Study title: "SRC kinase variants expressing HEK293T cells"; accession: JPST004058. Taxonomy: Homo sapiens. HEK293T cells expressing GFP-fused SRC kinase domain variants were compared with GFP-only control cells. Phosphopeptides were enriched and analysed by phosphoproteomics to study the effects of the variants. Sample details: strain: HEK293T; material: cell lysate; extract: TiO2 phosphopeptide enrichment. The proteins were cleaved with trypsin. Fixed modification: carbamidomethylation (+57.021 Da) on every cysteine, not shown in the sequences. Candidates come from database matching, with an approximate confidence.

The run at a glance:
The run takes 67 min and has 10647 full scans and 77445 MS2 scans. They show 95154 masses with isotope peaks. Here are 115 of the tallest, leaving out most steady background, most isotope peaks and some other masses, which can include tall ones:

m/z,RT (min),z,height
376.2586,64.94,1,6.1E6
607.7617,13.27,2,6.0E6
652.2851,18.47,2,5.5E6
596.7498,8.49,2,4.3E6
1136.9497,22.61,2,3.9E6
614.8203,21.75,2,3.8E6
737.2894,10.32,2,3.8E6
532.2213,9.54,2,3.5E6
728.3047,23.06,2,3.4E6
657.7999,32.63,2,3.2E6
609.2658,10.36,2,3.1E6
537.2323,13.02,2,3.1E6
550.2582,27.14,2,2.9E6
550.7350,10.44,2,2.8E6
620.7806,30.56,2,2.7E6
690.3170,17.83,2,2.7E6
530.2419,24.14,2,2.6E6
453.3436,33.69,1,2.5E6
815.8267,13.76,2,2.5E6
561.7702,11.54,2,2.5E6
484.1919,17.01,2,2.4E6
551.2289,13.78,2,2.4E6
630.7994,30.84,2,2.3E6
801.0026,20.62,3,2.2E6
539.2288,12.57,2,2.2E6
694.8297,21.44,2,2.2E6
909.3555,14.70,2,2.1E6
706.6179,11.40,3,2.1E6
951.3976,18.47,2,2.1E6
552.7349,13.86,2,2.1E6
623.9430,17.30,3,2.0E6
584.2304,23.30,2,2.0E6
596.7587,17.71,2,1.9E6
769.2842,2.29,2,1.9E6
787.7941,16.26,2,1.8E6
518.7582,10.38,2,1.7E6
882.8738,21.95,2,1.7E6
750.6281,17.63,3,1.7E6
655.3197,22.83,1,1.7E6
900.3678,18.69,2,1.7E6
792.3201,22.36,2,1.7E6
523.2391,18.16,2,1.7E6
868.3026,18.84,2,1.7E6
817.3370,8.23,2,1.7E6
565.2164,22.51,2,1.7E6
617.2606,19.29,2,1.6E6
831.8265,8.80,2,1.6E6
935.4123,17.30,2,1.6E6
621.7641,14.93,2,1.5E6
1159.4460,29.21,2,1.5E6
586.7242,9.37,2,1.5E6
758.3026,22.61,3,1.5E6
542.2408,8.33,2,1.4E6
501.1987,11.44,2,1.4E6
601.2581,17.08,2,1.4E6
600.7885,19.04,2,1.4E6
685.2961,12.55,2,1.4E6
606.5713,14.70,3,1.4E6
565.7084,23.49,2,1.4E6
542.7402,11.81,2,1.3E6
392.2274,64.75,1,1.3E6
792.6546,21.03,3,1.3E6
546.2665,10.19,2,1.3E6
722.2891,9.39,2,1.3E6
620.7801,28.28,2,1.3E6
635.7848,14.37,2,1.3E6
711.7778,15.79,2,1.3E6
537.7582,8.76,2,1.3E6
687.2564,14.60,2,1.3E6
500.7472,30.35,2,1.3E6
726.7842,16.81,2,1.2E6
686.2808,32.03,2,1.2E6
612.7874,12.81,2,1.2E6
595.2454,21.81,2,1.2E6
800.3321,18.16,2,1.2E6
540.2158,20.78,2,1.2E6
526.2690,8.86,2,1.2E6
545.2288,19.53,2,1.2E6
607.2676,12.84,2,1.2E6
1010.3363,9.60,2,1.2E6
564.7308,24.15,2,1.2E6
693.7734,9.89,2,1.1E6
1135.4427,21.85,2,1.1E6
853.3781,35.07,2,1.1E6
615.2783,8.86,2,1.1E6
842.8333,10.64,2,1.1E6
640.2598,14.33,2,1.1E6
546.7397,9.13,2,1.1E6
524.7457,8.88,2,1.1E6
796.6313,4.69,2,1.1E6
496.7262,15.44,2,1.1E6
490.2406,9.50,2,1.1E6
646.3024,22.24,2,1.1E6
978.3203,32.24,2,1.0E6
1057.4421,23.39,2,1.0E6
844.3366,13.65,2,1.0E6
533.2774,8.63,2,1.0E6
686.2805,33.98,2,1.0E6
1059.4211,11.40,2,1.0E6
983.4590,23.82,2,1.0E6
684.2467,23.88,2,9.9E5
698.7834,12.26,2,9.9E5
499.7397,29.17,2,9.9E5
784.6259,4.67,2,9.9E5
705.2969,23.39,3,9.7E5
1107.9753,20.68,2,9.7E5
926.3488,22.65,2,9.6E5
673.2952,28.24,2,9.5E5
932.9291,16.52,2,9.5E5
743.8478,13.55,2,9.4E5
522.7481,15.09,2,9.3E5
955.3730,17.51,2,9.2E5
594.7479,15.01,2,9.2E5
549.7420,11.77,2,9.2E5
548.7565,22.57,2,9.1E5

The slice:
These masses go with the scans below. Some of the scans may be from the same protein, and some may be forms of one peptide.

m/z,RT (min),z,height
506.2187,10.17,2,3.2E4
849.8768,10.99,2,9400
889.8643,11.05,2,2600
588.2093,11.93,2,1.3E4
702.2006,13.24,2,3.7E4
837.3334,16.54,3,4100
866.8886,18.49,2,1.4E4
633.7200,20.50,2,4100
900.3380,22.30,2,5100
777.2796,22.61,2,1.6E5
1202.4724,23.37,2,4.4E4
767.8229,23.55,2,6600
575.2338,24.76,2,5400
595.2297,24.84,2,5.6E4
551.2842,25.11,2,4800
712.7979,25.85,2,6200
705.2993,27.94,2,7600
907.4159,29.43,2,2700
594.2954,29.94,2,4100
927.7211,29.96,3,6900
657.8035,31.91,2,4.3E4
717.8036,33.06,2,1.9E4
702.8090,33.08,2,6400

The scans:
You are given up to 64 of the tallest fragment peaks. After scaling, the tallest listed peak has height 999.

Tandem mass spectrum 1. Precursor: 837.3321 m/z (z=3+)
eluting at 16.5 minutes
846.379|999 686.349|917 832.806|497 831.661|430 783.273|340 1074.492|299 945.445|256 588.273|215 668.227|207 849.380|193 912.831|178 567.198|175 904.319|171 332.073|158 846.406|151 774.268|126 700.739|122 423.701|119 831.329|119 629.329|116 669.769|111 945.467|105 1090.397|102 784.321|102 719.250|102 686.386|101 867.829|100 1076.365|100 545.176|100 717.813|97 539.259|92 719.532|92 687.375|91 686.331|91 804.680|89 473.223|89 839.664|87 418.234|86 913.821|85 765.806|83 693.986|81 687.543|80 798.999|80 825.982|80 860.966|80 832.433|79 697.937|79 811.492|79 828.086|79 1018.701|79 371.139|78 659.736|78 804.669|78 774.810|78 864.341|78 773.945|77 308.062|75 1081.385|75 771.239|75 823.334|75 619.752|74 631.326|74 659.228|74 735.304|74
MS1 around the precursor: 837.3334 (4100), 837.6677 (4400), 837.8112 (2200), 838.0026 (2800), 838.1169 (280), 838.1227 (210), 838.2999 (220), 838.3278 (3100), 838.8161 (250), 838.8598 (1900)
Matched peaks: 418.234 = y4, 629.329 = y6 +PN, 686.349 = y7 +G, 846.379 = y8 +C, 945.445 = y9 +V, 473.223 = y9++, 1074.492 = y10 +E, 588.273 = y11++ +T, 717.813 = y14++ +GSD, 1076.365 = b9, 567.198 = b10++ +G, 668.227 = b12++ +SD, 783.273 = b14++ +TE, 832.806 = b15++ +V, 912.831 = b16++ +C, 1090.397 = b20++, 735.304 = b7-H3PO4, 659.228 = b12-H2O++, 669.769 = b13-H3PO4++, 774.268 = b14-H2O++, 904.319 = b16-NH3++, 1081.385 = b20-H2O++, 804.669 = precursor-H3PO4+++, 831.329 = precursor-H2O+++, 831.661 = precursor-NH3+++, 659.736 = b12-H2O++ 13C
Suggested sequence: HT[Phospho]PNTSDNEGSDTEVCGPNSPSK (confidence 45%) or HTPNTS[Phospho]DNEGSDTEVCGPNSPSK (confidence 35%) or HTPNT[Phospho]SDNEGSDTEVCGPNSPSK (confidence 15%)
Positional isomers that this scan does not fully resolve.

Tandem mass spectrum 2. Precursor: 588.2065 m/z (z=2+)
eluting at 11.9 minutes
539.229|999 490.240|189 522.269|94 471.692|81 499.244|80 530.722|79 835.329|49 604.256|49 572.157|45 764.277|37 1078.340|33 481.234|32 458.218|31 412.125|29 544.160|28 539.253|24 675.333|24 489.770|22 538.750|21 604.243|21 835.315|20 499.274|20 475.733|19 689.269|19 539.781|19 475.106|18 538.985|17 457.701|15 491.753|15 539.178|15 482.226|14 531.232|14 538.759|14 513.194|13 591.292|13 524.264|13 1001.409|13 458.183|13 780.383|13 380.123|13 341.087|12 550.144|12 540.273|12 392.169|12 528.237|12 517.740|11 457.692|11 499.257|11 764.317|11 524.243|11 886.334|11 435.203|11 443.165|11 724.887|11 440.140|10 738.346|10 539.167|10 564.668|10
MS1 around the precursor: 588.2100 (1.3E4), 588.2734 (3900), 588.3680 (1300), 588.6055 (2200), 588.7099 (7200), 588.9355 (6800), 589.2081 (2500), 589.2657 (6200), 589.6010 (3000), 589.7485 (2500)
Matched peaks: 392.169 = y3 +CGR, 604.256 = y5 +PD, 764.277 = y6 +C, 835.315 = y7 +A, 1078.340 = y8 +Y[Phospho], 341.087 = b2 +PY[Phospho], 412.125 = b3 +A, 572.157 = b4 +C, 544.160 = a4
Suggested sequence: PY[Phospho]ACPDCGR (confidence 75%)

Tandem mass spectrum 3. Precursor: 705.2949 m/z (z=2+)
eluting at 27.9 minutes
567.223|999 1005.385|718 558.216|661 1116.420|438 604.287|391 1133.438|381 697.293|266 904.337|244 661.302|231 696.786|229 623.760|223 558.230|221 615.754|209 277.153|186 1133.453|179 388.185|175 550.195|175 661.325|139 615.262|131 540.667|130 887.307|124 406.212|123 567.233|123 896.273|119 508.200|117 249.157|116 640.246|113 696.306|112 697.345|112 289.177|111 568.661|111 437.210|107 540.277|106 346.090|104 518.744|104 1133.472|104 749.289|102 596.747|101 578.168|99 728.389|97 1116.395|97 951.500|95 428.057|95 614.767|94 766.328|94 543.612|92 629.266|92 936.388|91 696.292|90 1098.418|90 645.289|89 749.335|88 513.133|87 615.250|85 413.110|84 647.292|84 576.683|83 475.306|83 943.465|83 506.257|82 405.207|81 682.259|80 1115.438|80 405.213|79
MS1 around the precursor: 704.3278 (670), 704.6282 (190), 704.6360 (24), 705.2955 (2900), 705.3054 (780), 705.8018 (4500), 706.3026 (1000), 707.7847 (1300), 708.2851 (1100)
Matched peaks: 604.287 = y4, 661.302 = y5 +G, 904.337 = y6 +Y[Phospho], 1005.385 = y7 +T, 1133.438 = y8 +Q, 567.223 = y8++, 623.760 = y9++ +L, 277.153 = b2 +YL, 405.213 = b3 +Q, 506.257 = b4 +T, 749.289 = b5 +Y[Phospho], 887.307 = y6-NH3, 1115.438 = y8-H2O, 1116.420 = y8-NH3, 558.216 = y8-H2O++, 614.767 = y9-H2O++, 615.250 = y9-NH3++, 388.185 = b3-NH3, 249.157 = a2, 696.292 = precursor-H2O++, 696.786 = precursor-NH3++, 697.293 = precursor-NH3++ 13C
Suggested sequence: YLQTY[Phospho]GEWNR (confidence 90%)

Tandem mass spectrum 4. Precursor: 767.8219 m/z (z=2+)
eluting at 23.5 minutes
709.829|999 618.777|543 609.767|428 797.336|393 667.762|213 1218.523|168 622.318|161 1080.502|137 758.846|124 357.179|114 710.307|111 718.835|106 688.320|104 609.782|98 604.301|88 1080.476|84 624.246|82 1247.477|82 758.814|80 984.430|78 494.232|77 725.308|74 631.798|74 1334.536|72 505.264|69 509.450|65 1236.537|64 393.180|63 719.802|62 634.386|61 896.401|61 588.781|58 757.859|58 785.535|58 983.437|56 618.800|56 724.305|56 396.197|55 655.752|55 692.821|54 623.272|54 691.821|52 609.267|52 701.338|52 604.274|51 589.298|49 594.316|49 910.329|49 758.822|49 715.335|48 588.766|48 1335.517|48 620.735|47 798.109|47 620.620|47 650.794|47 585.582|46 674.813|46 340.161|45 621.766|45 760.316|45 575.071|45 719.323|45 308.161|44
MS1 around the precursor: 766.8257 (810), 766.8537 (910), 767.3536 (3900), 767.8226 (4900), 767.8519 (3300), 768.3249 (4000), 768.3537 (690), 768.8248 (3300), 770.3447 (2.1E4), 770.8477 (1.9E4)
Matched peaks: 393.180 = y3 +MDK, 494.232 = y4 +T, 623.272 = y5 +E, 710.307 = y6 +S, 797.336 = y7 +S, 896.401 = y8 +V, 983.437 = y9 +S, 1080.476 = y10 +P, 1247.477 = y11 +S[Phospho], 624.246 = y11++, 1334.536 = y12 +S, 667.762 = y12++, 724.305 = y13++ +I, 1236.537 = y12-H3PO4, 618.777 = y12-H3PO4++, 357.179 = b4-H3PO4, 718.835 = precursor-H3PO4++, 758.814 = precursor-H2O++
Suggested sequence: SISS[Phospho]PSVSSETMDK (confidence 98%)

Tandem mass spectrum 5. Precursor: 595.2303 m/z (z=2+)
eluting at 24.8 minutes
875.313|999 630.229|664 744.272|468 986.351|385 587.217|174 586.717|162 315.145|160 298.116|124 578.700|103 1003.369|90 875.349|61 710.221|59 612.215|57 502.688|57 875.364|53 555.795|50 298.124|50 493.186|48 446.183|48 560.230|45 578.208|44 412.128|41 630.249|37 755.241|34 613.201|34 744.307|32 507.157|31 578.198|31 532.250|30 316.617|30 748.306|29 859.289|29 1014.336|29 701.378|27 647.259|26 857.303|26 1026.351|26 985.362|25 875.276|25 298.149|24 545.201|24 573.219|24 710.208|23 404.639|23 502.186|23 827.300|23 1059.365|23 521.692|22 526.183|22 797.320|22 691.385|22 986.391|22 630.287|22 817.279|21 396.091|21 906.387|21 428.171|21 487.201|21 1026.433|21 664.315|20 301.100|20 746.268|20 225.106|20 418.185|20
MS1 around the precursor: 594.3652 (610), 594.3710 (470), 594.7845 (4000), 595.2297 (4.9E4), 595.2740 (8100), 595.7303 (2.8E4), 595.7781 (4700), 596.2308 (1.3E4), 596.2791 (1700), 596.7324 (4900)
Matched peaks: 630.229 = y4, 744.272 = y5 +N, 875.313 = y6 +M, 1003.369 = y7 +Q, 502.186 = y7++, 315.145 = b2 +WQ, 446.183 = b3 +M, 560.230 = b4 +N, 612.215 = y4-H2O, 613.201 = y4-NH3, 857.303 = y6-H2O, 985.362 = y7-H2O, 986.351 = y7-NH3, 493.186 = y7-H2O++, 298.116 = b2-NH3, 428.171 = b3-H2O, 586.717 = precursor-NH3++, 587.217 = precursor-NH3++ 13C
Suggested sequence: WQMNPY[Phospho]DR (confidence 99%)

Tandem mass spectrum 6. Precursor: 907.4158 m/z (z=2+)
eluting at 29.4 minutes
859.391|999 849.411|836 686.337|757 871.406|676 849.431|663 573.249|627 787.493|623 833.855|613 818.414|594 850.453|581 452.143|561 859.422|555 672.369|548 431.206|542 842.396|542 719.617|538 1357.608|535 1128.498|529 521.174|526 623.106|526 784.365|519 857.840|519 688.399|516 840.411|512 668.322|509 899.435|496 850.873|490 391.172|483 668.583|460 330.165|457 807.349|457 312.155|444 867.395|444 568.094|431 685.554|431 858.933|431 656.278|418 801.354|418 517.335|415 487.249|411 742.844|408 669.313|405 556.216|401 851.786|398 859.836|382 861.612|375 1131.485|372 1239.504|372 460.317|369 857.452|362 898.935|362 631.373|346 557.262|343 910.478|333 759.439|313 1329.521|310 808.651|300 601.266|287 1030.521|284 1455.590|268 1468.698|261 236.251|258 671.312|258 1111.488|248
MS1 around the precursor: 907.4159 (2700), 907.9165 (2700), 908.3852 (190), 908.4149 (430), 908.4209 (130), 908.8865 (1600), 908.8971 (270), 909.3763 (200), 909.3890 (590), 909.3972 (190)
Matched peaks: 460.317 = y4, 517.335 = y5 +G, 631.373 = y6 +N, 688.399 = y7 +G, 759.439 = y8 +A, 1128.498 = y11 +DS[Phospho]S, 742.844 = y14++ +ENI, 807.349 = y15++ +E, 850.873 = y16++ +S, 330.165 = b3 +LSE, 573.249 = b5 +EN, 686.337 = b6 +I, 801.354 = b7 +D, 1030.521 = y11-H3PO4, 1111.488 = y11-NH3, 312.155 = b3-H2O, 556.216 = b5-NH3, 668.322 = b6-H2O, 669.313 = b6-NH3, 1468.698 = b15-H3PO4
Suggested sequence: LSEENIDS[Phospho]SAGNGVLTK (confidence 50%) or LSEENIDSS[Phospho]AGNGVLTK (confidence 45%)
Positional isomers that this scan does not fully resolve.

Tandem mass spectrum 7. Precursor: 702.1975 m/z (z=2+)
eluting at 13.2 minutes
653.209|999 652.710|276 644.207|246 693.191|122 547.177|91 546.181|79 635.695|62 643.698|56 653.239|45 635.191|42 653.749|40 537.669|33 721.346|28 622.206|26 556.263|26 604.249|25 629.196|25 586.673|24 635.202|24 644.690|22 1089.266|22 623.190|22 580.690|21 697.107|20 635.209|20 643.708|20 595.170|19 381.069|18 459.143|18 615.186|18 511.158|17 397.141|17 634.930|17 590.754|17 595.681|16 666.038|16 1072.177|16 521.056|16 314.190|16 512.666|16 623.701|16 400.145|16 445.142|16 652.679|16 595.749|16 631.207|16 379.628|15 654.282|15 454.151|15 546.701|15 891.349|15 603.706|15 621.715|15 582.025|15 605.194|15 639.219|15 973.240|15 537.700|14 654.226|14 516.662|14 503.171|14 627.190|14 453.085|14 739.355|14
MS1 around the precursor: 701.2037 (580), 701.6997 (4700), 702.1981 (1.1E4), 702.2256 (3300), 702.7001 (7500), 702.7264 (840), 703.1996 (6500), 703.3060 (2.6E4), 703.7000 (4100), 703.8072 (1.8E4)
Matched peaks: -
Suggested sequence: no reliable match

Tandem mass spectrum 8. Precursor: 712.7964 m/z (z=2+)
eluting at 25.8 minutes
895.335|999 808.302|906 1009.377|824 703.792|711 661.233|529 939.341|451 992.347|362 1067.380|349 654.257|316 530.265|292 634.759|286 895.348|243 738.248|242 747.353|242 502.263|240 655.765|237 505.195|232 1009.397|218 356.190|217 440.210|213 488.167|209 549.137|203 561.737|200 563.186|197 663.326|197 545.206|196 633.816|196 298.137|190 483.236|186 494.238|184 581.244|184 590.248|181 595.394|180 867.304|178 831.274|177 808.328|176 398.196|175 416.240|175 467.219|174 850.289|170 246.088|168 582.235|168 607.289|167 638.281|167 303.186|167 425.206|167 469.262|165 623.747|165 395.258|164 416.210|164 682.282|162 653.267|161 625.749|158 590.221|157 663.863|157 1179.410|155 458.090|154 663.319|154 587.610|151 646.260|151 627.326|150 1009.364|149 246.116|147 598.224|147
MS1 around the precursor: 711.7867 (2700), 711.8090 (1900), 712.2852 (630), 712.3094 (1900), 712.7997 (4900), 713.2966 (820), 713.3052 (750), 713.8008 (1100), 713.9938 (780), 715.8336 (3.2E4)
Matched peaks: 661.233 = y4, 808.302 = y5 +F, 895.335 = y6 +S, 1009.377 = y7 +N, 505.195 = y7++, 561.737 = y8++ +L, 590.248 = y9++ +G, 416.210 = b5, 530.265 = b6 +N, 992.347 = y7-NH3, 581.244 = y9-H2O++, 653.267 = y11-H2O++, 398.196 = b5-H2O, 502.263 = a6, 703.792 = precursor-H2O++
Suggested sequence: TGSGLNSFY[Phospho]DQR (confidence 99%)

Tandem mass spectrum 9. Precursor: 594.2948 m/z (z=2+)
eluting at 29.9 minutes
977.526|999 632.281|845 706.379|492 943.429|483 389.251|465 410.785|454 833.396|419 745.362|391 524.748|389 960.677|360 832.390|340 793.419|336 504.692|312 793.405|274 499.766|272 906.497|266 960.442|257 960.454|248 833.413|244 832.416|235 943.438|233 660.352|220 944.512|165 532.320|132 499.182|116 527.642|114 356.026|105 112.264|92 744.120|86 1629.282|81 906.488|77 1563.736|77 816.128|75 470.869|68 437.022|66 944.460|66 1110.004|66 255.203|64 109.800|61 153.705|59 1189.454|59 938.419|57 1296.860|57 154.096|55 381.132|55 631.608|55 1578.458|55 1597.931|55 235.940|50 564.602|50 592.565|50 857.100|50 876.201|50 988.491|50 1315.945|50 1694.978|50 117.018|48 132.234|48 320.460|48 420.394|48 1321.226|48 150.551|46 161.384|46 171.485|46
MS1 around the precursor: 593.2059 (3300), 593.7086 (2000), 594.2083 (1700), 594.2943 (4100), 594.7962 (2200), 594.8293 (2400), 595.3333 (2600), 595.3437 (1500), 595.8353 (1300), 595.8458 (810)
Matched peaks: 389.251 = y3 +TIR, 632.281 = y4 +Y[Phospho], 745.362 = y5 +I, 832.390 = y6 +S, 960.454 = y7 +Q, 943.429 = y7-NH3
Suggested sequence: NIQSIY[Phospho]TIR (confidence 99%)

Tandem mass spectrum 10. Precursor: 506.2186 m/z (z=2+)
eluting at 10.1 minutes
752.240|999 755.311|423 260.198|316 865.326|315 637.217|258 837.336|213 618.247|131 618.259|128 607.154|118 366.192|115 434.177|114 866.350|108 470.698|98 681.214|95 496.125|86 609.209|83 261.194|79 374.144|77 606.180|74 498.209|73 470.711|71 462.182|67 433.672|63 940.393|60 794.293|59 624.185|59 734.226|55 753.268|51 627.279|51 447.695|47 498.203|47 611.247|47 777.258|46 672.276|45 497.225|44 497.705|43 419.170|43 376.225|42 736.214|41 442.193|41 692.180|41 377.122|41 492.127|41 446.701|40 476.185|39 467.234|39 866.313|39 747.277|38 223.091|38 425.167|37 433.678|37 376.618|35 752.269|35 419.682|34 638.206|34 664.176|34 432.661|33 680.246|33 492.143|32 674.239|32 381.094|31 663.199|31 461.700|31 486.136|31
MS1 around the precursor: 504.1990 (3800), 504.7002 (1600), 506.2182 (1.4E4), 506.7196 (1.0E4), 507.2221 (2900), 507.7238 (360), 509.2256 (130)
Matched peaks: 260.198 = y2 +LK, 618.259 = y4 +Y[Phospho]D, 755.311 = y5 +H, 442.193 = y6++ +Q, 940.393 = y7 +G, 470.698 = y7++, 637.217 = b5, 752.240 = b6 +D, 376.618 = b6++, 865.326 = b7 +L, 866.350 = y6-NH3, 433.678 = y6-NH3++, 461.700 = y7-H2O++, 462.182 = y7-NH3++, 734.226 = b6-H2O, 837.336 = a7, 497.705 = precursor-NH3++, 381.094 = internal-HY[Phospho], 496.125 = internal-HY[Phospho]D, 609.209 = internal-HY[Phospho]DL, 624.185 = internal-QHY[Phospho]D, 498.203 = precursor-NH3++ 13C
Suggested sequence: AGQHY[Phospho]DLK (confidence 99%)

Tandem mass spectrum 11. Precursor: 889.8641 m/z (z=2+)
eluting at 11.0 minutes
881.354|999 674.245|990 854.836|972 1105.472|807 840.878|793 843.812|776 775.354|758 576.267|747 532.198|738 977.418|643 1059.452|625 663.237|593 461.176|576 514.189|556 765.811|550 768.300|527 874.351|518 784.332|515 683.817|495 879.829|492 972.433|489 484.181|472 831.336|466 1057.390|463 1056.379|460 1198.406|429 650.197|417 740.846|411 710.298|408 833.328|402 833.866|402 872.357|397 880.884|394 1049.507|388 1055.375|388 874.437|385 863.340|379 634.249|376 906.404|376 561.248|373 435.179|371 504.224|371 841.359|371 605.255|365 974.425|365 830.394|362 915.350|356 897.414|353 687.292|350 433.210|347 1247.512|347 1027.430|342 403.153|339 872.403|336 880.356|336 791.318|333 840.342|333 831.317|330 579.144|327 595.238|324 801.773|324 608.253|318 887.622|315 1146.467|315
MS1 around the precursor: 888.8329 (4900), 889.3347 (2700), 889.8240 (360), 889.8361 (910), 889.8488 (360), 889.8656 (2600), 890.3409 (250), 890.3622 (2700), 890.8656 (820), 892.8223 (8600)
Matched peaks: 674.245 = y6, 1146.467 = y11, 1247.512 = y12 +T, 403.153 = b4, 532.198 = b5 +E, 977.418 = b10, 1105.472 = b11 +Q, 576.267 = y6-H3PO4, 775.354 = y8-H3PO4, 874.437 = y9-H3PO4, 514.189 = b5-H2O, 840.878 = precursor-H3PO4++, 881.354 = precursor-NH3++
Suggested sequence: SNNSETSSVAQSGSES[Phospho]K (confidence 40%) or SNNSETSSVAQSGS[Phospho]ESK (confidence 40%) or SNNSETSSVAQS[Phospho]GSESK (confidence 15%)
Positional isomers that this scan does not fully resolve.

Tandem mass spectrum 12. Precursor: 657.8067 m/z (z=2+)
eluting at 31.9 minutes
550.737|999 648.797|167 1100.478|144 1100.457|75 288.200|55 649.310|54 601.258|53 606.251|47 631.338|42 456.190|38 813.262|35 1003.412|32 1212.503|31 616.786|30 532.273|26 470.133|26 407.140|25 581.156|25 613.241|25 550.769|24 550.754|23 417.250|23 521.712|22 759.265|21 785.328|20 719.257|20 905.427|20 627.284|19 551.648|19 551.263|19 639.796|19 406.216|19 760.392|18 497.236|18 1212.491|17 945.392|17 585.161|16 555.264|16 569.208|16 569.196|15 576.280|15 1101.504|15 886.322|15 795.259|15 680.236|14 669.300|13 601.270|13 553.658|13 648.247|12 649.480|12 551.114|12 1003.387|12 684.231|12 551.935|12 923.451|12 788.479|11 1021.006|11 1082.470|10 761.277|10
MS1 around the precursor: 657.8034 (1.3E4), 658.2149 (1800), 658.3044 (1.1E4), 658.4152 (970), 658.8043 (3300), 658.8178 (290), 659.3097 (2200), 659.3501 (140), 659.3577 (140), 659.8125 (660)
Matched peaks: 288.200 = y2 +LR, 417.250 = y3 +E, 532.273 = y4 +D, 631.338 = y5 +V, 760.392 = y6 +E, 1003.412 = y7 +Y[Phospho], 1100.457 = y8 +P, 550.737 = y8++, 601.258 = y9++ +T, 1082.470 = y8-H2O, 648.797 = precursor-H2O++, 470.133 = internal-PY[Phospho]E, 569.196 = internal-PY[Phospho]EV, 684.231 = internal-PY[Phospho]EVD
Suggested sequence: LTPY[Phospho]EVDELR (confidence 99%)

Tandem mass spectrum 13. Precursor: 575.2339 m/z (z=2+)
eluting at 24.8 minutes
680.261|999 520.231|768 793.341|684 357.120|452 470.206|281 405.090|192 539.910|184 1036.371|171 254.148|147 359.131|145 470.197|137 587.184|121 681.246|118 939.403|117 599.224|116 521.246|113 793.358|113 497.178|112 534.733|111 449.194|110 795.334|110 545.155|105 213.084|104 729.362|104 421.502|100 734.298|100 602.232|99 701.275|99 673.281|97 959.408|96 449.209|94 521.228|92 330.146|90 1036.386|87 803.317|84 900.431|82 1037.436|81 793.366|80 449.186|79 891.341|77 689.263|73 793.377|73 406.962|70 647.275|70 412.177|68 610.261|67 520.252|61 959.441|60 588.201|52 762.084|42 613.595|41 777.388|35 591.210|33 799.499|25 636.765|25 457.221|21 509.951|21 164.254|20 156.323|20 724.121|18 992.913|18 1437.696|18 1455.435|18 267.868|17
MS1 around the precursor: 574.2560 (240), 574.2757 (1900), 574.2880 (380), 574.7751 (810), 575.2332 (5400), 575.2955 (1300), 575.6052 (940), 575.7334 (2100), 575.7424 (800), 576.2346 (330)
Matched peaks: 449.194 = y4, 520.231 = y5 +A, 680.261 = y6 +C, 793.341 = y7 +I, 1036.371 = y8 +Y[Phospho], 357.120 = b2 +LY[Phospho], 470.206 = b3 +I, 701.275 = b5 +CA, 673.281 = a5
Suggested sequence: LY[Phospho]ICAGCGR (confidence 99%)

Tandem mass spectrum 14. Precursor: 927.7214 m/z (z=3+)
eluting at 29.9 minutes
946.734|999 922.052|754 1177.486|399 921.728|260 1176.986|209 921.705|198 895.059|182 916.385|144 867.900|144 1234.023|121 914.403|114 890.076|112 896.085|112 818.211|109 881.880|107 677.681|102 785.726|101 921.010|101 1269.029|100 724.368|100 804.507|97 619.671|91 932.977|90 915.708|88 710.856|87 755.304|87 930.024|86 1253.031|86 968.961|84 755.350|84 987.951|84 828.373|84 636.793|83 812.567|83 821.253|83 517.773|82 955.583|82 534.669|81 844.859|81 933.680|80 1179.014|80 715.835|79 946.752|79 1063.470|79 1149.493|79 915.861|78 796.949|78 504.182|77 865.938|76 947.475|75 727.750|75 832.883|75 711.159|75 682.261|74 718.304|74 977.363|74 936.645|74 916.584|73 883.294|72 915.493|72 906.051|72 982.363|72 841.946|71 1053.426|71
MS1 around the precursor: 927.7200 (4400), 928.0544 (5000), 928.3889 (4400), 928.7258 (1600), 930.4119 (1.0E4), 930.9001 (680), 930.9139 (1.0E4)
Matched peaks: -
Suggested sequence: no confident match

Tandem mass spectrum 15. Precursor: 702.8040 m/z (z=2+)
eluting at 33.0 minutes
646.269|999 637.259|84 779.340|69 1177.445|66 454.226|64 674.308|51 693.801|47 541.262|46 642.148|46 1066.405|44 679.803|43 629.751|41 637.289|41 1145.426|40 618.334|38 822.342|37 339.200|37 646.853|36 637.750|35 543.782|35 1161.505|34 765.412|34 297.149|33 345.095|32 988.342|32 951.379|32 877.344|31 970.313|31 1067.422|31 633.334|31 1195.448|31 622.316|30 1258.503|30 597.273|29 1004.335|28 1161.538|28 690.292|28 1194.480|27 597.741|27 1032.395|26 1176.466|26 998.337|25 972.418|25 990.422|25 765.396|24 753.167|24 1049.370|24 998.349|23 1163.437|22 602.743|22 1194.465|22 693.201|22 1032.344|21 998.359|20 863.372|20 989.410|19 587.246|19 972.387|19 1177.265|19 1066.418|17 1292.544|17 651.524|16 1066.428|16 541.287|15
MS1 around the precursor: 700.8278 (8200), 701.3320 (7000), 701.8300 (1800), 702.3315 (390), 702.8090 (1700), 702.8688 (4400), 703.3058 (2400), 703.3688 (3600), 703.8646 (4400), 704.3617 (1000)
Matched peaks: 779.340 = y5, 951.379 = y7 +GD, 1066.418 = y8 +D, 1194.465 = y9 +Q, 597.741 = y9++, 646.269 = y10++ +P, 339.200 = b3 +IPQ, 454.226 = b4 +D, 998.349 = b8, 1145.426 = b9 +F, 1258.503 = b10 +L, 877.344 = y6-NH3, 1049.370 = y8-NH3, 1176.466 = y9-H2O, 1177.445 = y9-NH3, 637.259 = y10-H2O++, 637.750 = y10-NH3++, 693.801 = precursor-H2O++
Suggested sequence: IPQDGDY[Phospho]EFLK (confidence 90%)

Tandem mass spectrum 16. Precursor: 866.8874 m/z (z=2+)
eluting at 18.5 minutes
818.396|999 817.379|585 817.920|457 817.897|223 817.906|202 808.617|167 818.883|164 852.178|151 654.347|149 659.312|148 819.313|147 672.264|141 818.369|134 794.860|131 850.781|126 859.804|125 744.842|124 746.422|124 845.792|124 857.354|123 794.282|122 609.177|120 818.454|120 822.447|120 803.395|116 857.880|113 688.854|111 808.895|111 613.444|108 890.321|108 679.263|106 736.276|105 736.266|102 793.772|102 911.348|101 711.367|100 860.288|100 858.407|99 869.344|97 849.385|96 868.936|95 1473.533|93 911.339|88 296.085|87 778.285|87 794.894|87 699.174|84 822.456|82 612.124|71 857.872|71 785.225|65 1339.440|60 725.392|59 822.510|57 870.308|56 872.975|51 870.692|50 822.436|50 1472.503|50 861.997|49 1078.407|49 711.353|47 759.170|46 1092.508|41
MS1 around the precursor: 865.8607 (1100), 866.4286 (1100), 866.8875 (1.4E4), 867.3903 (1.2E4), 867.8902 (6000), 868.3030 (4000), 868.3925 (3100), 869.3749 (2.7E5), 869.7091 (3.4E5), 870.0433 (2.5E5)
Matched peaks: 654.347 = y6, 711.367 = y7 +G, 679.263 = b5, 794.282 = b6 +D, 744.842 = b14-H3PO4++, 817.897 = precursor-H3PO4++, 857.880 = precursor-H2O++
Suggested sequence: NS[Phospho]IFHDIDGSVTGYK (confidence 90%)

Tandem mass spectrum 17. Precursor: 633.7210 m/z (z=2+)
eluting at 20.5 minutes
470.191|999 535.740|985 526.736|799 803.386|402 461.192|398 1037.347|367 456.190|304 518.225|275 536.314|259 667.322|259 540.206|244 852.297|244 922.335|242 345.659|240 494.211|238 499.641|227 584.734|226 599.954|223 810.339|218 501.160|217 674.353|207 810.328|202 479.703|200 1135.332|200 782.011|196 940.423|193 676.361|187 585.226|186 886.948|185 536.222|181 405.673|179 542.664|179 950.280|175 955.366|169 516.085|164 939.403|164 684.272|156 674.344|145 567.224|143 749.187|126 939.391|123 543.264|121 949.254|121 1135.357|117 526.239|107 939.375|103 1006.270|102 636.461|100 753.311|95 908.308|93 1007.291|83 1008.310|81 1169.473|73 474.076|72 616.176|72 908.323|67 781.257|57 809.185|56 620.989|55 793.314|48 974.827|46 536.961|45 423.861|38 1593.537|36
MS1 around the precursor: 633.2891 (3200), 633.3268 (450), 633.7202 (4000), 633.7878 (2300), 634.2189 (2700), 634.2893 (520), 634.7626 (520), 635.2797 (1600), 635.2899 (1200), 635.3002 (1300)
Matched peaks: 674.344 = y6, 803.386 = y7 +E, 749.187 = b5, 1135.332 = b9, 908.308 = b8-H3PO4, 1037.347 = b9-H3PO4
Suggested sequence: S[Phospho]S[Phospho]EEREAGEI (confidence 90%)

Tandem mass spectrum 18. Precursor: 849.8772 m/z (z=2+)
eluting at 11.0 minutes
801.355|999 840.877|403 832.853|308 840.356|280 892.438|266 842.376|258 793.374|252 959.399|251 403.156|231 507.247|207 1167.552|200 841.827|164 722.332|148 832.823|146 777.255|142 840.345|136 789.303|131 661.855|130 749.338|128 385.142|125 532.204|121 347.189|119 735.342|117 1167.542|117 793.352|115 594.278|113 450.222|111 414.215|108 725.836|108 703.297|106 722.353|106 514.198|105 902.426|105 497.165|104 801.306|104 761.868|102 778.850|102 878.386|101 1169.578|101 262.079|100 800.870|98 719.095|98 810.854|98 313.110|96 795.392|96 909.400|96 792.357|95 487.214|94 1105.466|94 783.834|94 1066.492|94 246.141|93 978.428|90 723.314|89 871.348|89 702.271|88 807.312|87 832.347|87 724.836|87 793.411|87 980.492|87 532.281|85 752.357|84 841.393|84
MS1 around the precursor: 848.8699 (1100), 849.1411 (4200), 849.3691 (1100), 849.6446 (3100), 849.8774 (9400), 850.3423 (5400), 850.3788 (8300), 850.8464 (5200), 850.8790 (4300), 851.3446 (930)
Matched peaks: 450.222 = y4, 507.247 = y5 +G, 594.278 = y6 +S, 722.332 = y7 +Q, 793.374 = y8 +A, 892.438 = y9 +V, 1066.492 = y11 +SS, 1167.552 = y12 +T, 749.338 = y15++ +NSE, 403.156 = b4, 532.204 = b5 +E, 807.312 = b8 +TSS, 1105.466 = b11 +VAQ, 385.142 = b4-H2O, 514.198 = b5-H2O, 702.271 = b7-H2O, 789.303 = b8-H2O, 959.399 = b10-H2O, 840.877 = precursor-H2O++
Suggested sequence: SNNSETSSVAQSGSESK (confidence 99%)

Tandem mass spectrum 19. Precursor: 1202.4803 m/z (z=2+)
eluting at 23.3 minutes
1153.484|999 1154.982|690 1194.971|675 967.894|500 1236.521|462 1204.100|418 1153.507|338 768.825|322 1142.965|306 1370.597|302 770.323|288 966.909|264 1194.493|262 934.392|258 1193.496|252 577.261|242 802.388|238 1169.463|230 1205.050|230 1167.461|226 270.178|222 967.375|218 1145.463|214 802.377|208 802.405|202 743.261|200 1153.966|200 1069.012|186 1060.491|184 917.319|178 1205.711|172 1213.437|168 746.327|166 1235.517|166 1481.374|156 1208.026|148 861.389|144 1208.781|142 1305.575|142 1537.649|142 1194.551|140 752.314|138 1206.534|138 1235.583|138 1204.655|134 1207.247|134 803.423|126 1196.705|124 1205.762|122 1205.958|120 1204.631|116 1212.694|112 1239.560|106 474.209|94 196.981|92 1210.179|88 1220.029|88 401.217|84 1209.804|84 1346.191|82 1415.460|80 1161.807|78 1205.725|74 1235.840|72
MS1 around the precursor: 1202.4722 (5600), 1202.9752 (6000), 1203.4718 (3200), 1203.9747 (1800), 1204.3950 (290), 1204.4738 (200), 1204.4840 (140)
Matched peaks: 401.217 = y3 +PER, 967.375 = y9, 1169.463 = y11 +DS, 1235.517 = b12, 1153.484 = precursor-H3PO4++
Suggested sequence: SEVYDPSDPTGSDSSAPGSS[Phospho]PER (confidence 25%) or SEVYDPSDPTGSDSS[Phospho]APGSSPER (confidence 15%) or SEVYDPSDPTGSDSSAPGS[Phospho]SPER (confidence 5%) or SEVYDPSDPTGSDS[Phospho]SAPGSSPER (confidence 5%)
Positional isomers that this scan does not fully resolve.

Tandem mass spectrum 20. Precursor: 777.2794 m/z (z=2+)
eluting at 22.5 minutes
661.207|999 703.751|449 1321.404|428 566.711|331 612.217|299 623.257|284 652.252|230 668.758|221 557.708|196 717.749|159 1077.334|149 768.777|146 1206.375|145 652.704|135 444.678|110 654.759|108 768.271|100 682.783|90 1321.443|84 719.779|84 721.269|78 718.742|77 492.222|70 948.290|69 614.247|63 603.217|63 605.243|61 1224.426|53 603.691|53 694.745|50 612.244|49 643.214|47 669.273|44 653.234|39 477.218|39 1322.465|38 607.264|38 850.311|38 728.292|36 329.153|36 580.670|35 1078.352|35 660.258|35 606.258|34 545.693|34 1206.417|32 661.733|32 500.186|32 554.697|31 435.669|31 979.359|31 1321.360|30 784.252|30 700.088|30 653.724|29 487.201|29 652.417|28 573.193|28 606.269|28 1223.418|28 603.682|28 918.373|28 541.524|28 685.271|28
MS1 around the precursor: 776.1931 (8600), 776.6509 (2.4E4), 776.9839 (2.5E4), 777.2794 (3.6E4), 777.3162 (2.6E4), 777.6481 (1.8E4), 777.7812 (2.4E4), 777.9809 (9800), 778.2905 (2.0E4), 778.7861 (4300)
Matched peaks: 477.218 = y4, 606.258 = y5 +E, 329.153 = b3 +GRD, 492.222 = b4 +Y, 652.252 = b5 +C, 948.290 = b7 +S[Phospho]E, 1077.334 = b8 +E, 1206.375 = b9 +E, 603.691 = b9++, 1321.404 = b10 +D, 661.207 = b10++, 717.749 = b11++ +I, 721.269 = b6-H3PO4, 850.311 = b7-H3PO4, 979.359 = b8-H3PO4, 554.697 = b9-H3PO4++, 1223.418 = b10-H3PO4, 612.217 = b10-H3PO4++, 668.758 = b11-H3PO4++, 728.292 = precursor-H3PO4++, 768.271 = precursor-H2O++, 487.201 = internal-EEDI, 768.777 = precursor-H2O++ 13C
Suggested sequence: GRDYCS[Phospho]EEEDIT (confidence 99%)

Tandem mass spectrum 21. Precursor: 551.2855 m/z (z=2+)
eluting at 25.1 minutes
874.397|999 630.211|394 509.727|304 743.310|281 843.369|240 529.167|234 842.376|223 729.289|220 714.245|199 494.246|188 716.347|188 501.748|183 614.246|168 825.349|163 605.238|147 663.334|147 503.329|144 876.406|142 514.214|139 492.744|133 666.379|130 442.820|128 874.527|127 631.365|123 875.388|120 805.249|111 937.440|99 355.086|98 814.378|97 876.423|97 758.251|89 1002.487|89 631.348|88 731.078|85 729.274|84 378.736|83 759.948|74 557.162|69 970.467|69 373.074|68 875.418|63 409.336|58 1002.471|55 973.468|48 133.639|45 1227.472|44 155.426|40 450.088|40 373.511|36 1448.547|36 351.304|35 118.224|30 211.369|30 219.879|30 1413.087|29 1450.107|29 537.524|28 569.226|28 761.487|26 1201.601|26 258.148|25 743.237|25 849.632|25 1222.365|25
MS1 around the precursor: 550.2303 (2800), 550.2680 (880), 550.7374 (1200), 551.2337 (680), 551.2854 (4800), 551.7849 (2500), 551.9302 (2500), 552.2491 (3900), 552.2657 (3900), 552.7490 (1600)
Matched peaks: 631.365 = y5, 874.397 = y6 +Y[Phospho], 1002.487 = y7 +K, 501.748 = y7++, 729.289 = b5, 842.376 = b6 +L, 492.744 = y7-H2O++, 825.349 = b6-NH3, 937.440 = b7-H2O, 814.378 = a6
Suggested sequence: VKY[Phospho]EELLK (confidence 98%)

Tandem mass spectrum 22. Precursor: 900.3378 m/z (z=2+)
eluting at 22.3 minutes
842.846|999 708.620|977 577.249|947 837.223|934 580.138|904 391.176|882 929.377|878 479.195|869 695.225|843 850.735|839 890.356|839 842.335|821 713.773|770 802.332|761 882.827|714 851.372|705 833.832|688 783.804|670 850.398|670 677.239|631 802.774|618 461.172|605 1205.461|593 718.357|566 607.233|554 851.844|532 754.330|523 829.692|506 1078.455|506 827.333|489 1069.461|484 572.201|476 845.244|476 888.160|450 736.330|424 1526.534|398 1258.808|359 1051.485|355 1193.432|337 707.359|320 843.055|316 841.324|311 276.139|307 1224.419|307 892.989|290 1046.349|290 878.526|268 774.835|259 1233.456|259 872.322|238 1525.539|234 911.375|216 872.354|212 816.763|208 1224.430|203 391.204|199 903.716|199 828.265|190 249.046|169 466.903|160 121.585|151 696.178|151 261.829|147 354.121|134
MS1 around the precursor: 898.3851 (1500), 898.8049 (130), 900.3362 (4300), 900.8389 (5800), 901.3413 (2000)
Matched peaks: 391.176 = y3 +DEK, 577.249 = y5 +GE, 1046.349 = y9, 1193.432 = y10 +F, 276.139 = b2 +FQ, 607.233 = b5 +DSE, 841.324 = b7 +FS, 713.773 = y13-H3PO4++, 461.172 = b4-NH3
Suggested sequence: FQDSEFSS[Phospho]SQGEDEK (confidence 35%) or FQDSEFSSS[Phospho]QGEDEK (confidence 30%) or FQDSEFS[Phospho]SSQGEDEK (confidence 25%)
Positional isomers that this scan does not fully resolve.

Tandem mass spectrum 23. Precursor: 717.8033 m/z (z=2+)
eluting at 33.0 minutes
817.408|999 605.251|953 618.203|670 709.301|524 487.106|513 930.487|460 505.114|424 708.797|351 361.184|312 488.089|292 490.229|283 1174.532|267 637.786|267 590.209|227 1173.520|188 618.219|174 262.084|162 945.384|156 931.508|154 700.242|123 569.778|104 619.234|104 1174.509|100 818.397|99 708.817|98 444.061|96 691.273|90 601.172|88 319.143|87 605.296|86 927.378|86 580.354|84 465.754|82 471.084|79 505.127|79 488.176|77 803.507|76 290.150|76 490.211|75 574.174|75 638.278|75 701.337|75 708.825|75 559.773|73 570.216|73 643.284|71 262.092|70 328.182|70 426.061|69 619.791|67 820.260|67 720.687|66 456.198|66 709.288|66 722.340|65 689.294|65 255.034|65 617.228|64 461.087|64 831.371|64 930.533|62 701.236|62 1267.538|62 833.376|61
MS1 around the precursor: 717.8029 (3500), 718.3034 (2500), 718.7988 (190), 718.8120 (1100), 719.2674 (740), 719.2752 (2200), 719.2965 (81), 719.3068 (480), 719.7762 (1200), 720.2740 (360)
Matched peaks: 290.150 = y2 +DR, 361.184 = y3 +A, 490.229 = y4 +E, 605.251 = y5 +D, 817.408 = y7 +VL, 930.487 = y8 +L, 465.754 = y8++, 1173.520 = y9 +Y[Phospho], 637.786 = y10++ +T, 262.084 = b2 +CT, 505.114 = b3 +Y[Phospho], 618.203 = b4 +L, 945.384 = b7 +VLD, 487.106 = b3-H2O, 927.378 = b7-H2O, 590.209 = a4, 708.797 = precursor-H2O++, 709.288 = precursor-NH3++, 1174.532 = y9 13C
Suggested sequence: CTY[Phospho]LVLDEADR (confidence 99%)

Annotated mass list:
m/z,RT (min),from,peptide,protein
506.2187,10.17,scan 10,AGQHY[Phospho]DLK,SUPT20H
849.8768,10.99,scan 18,SNNSETSSVAQSGSESK,RANBP2 (or a close relative)
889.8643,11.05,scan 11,SNNSETSSVAQSGSES[Phospho]K (site uncertain),RANBP2 (or a close relative)
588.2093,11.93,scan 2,PY[Phospho]ACPDCGR (uncertain),"ZNF771, if the peptide is right"
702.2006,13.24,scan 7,unknown,-
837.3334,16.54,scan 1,HT[Phospho]PNTSDNEGSDTEVCGPNSPSK (site uncertain),PDZD8
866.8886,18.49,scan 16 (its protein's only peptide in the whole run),NS[Phospho]IFHDIDGSVTGYK,CEMIP2 (rests on one peptide)
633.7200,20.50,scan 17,S[Phospho]S[Phospho]EEREAGEI,LUC7L2
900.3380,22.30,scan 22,FQDSEFSS[Phospho]SQGEDEK (site uncertain),FAM169A
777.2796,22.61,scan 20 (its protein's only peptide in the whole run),GRDYCS[Phospho]EEEDIT,C1orf21 (rests on one peptide)
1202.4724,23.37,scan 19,SEVYDPSDPTGSDSSAPGSS[Phospho]PER (only a guess),"PHRF1, if the peptide is right"
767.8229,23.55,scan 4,SISS[Phospho]PSVSSETMDK,RANBP2
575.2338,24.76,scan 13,LY[Phospho]ICAGCGR,ZNF771
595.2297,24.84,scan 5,WQMNPY[Phospho]DR,DDX1
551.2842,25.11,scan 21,VKY[Phospho]EELLK,CDR2
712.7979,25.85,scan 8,TGSGLNSFY[Phospho]DQR,RANBP2
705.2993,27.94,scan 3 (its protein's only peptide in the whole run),YLQTY[Phospho]GEWNR,WDR11 (rests on one peptide)
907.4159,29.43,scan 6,LSEENIDS[Phospho]SAGNGVLTK (site uncertain),RELCH
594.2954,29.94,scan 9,NIQSIY[Phospho]TIR,FOCAD
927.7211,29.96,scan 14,unknown,-
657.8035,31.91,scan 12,LTPY[Phospho]EVDELR,DDX17
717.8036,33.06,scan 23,CTY[Phospho]LVLDEADR,DDX17
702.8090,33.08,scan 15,IPQDGDY[Phospho]EFLK,STK4

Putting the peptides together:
- Scans 4, 8, 11 and 18: 3 peptides of E3 SUMO-protein ligase RanBP2 (RANBP2, P49792). These scans cover residues 585-596, 2555-2571 and 2802-2815 of its 3224 residues. 1 of the peptides could also come from a close relative.
- Scans 12 and 23: 2 peptides of Probable ATP-dependent RNA helicase DDX17 (DDX17, Q92841). These scans cover residues 144-153 and 319-329 of its 729 residues.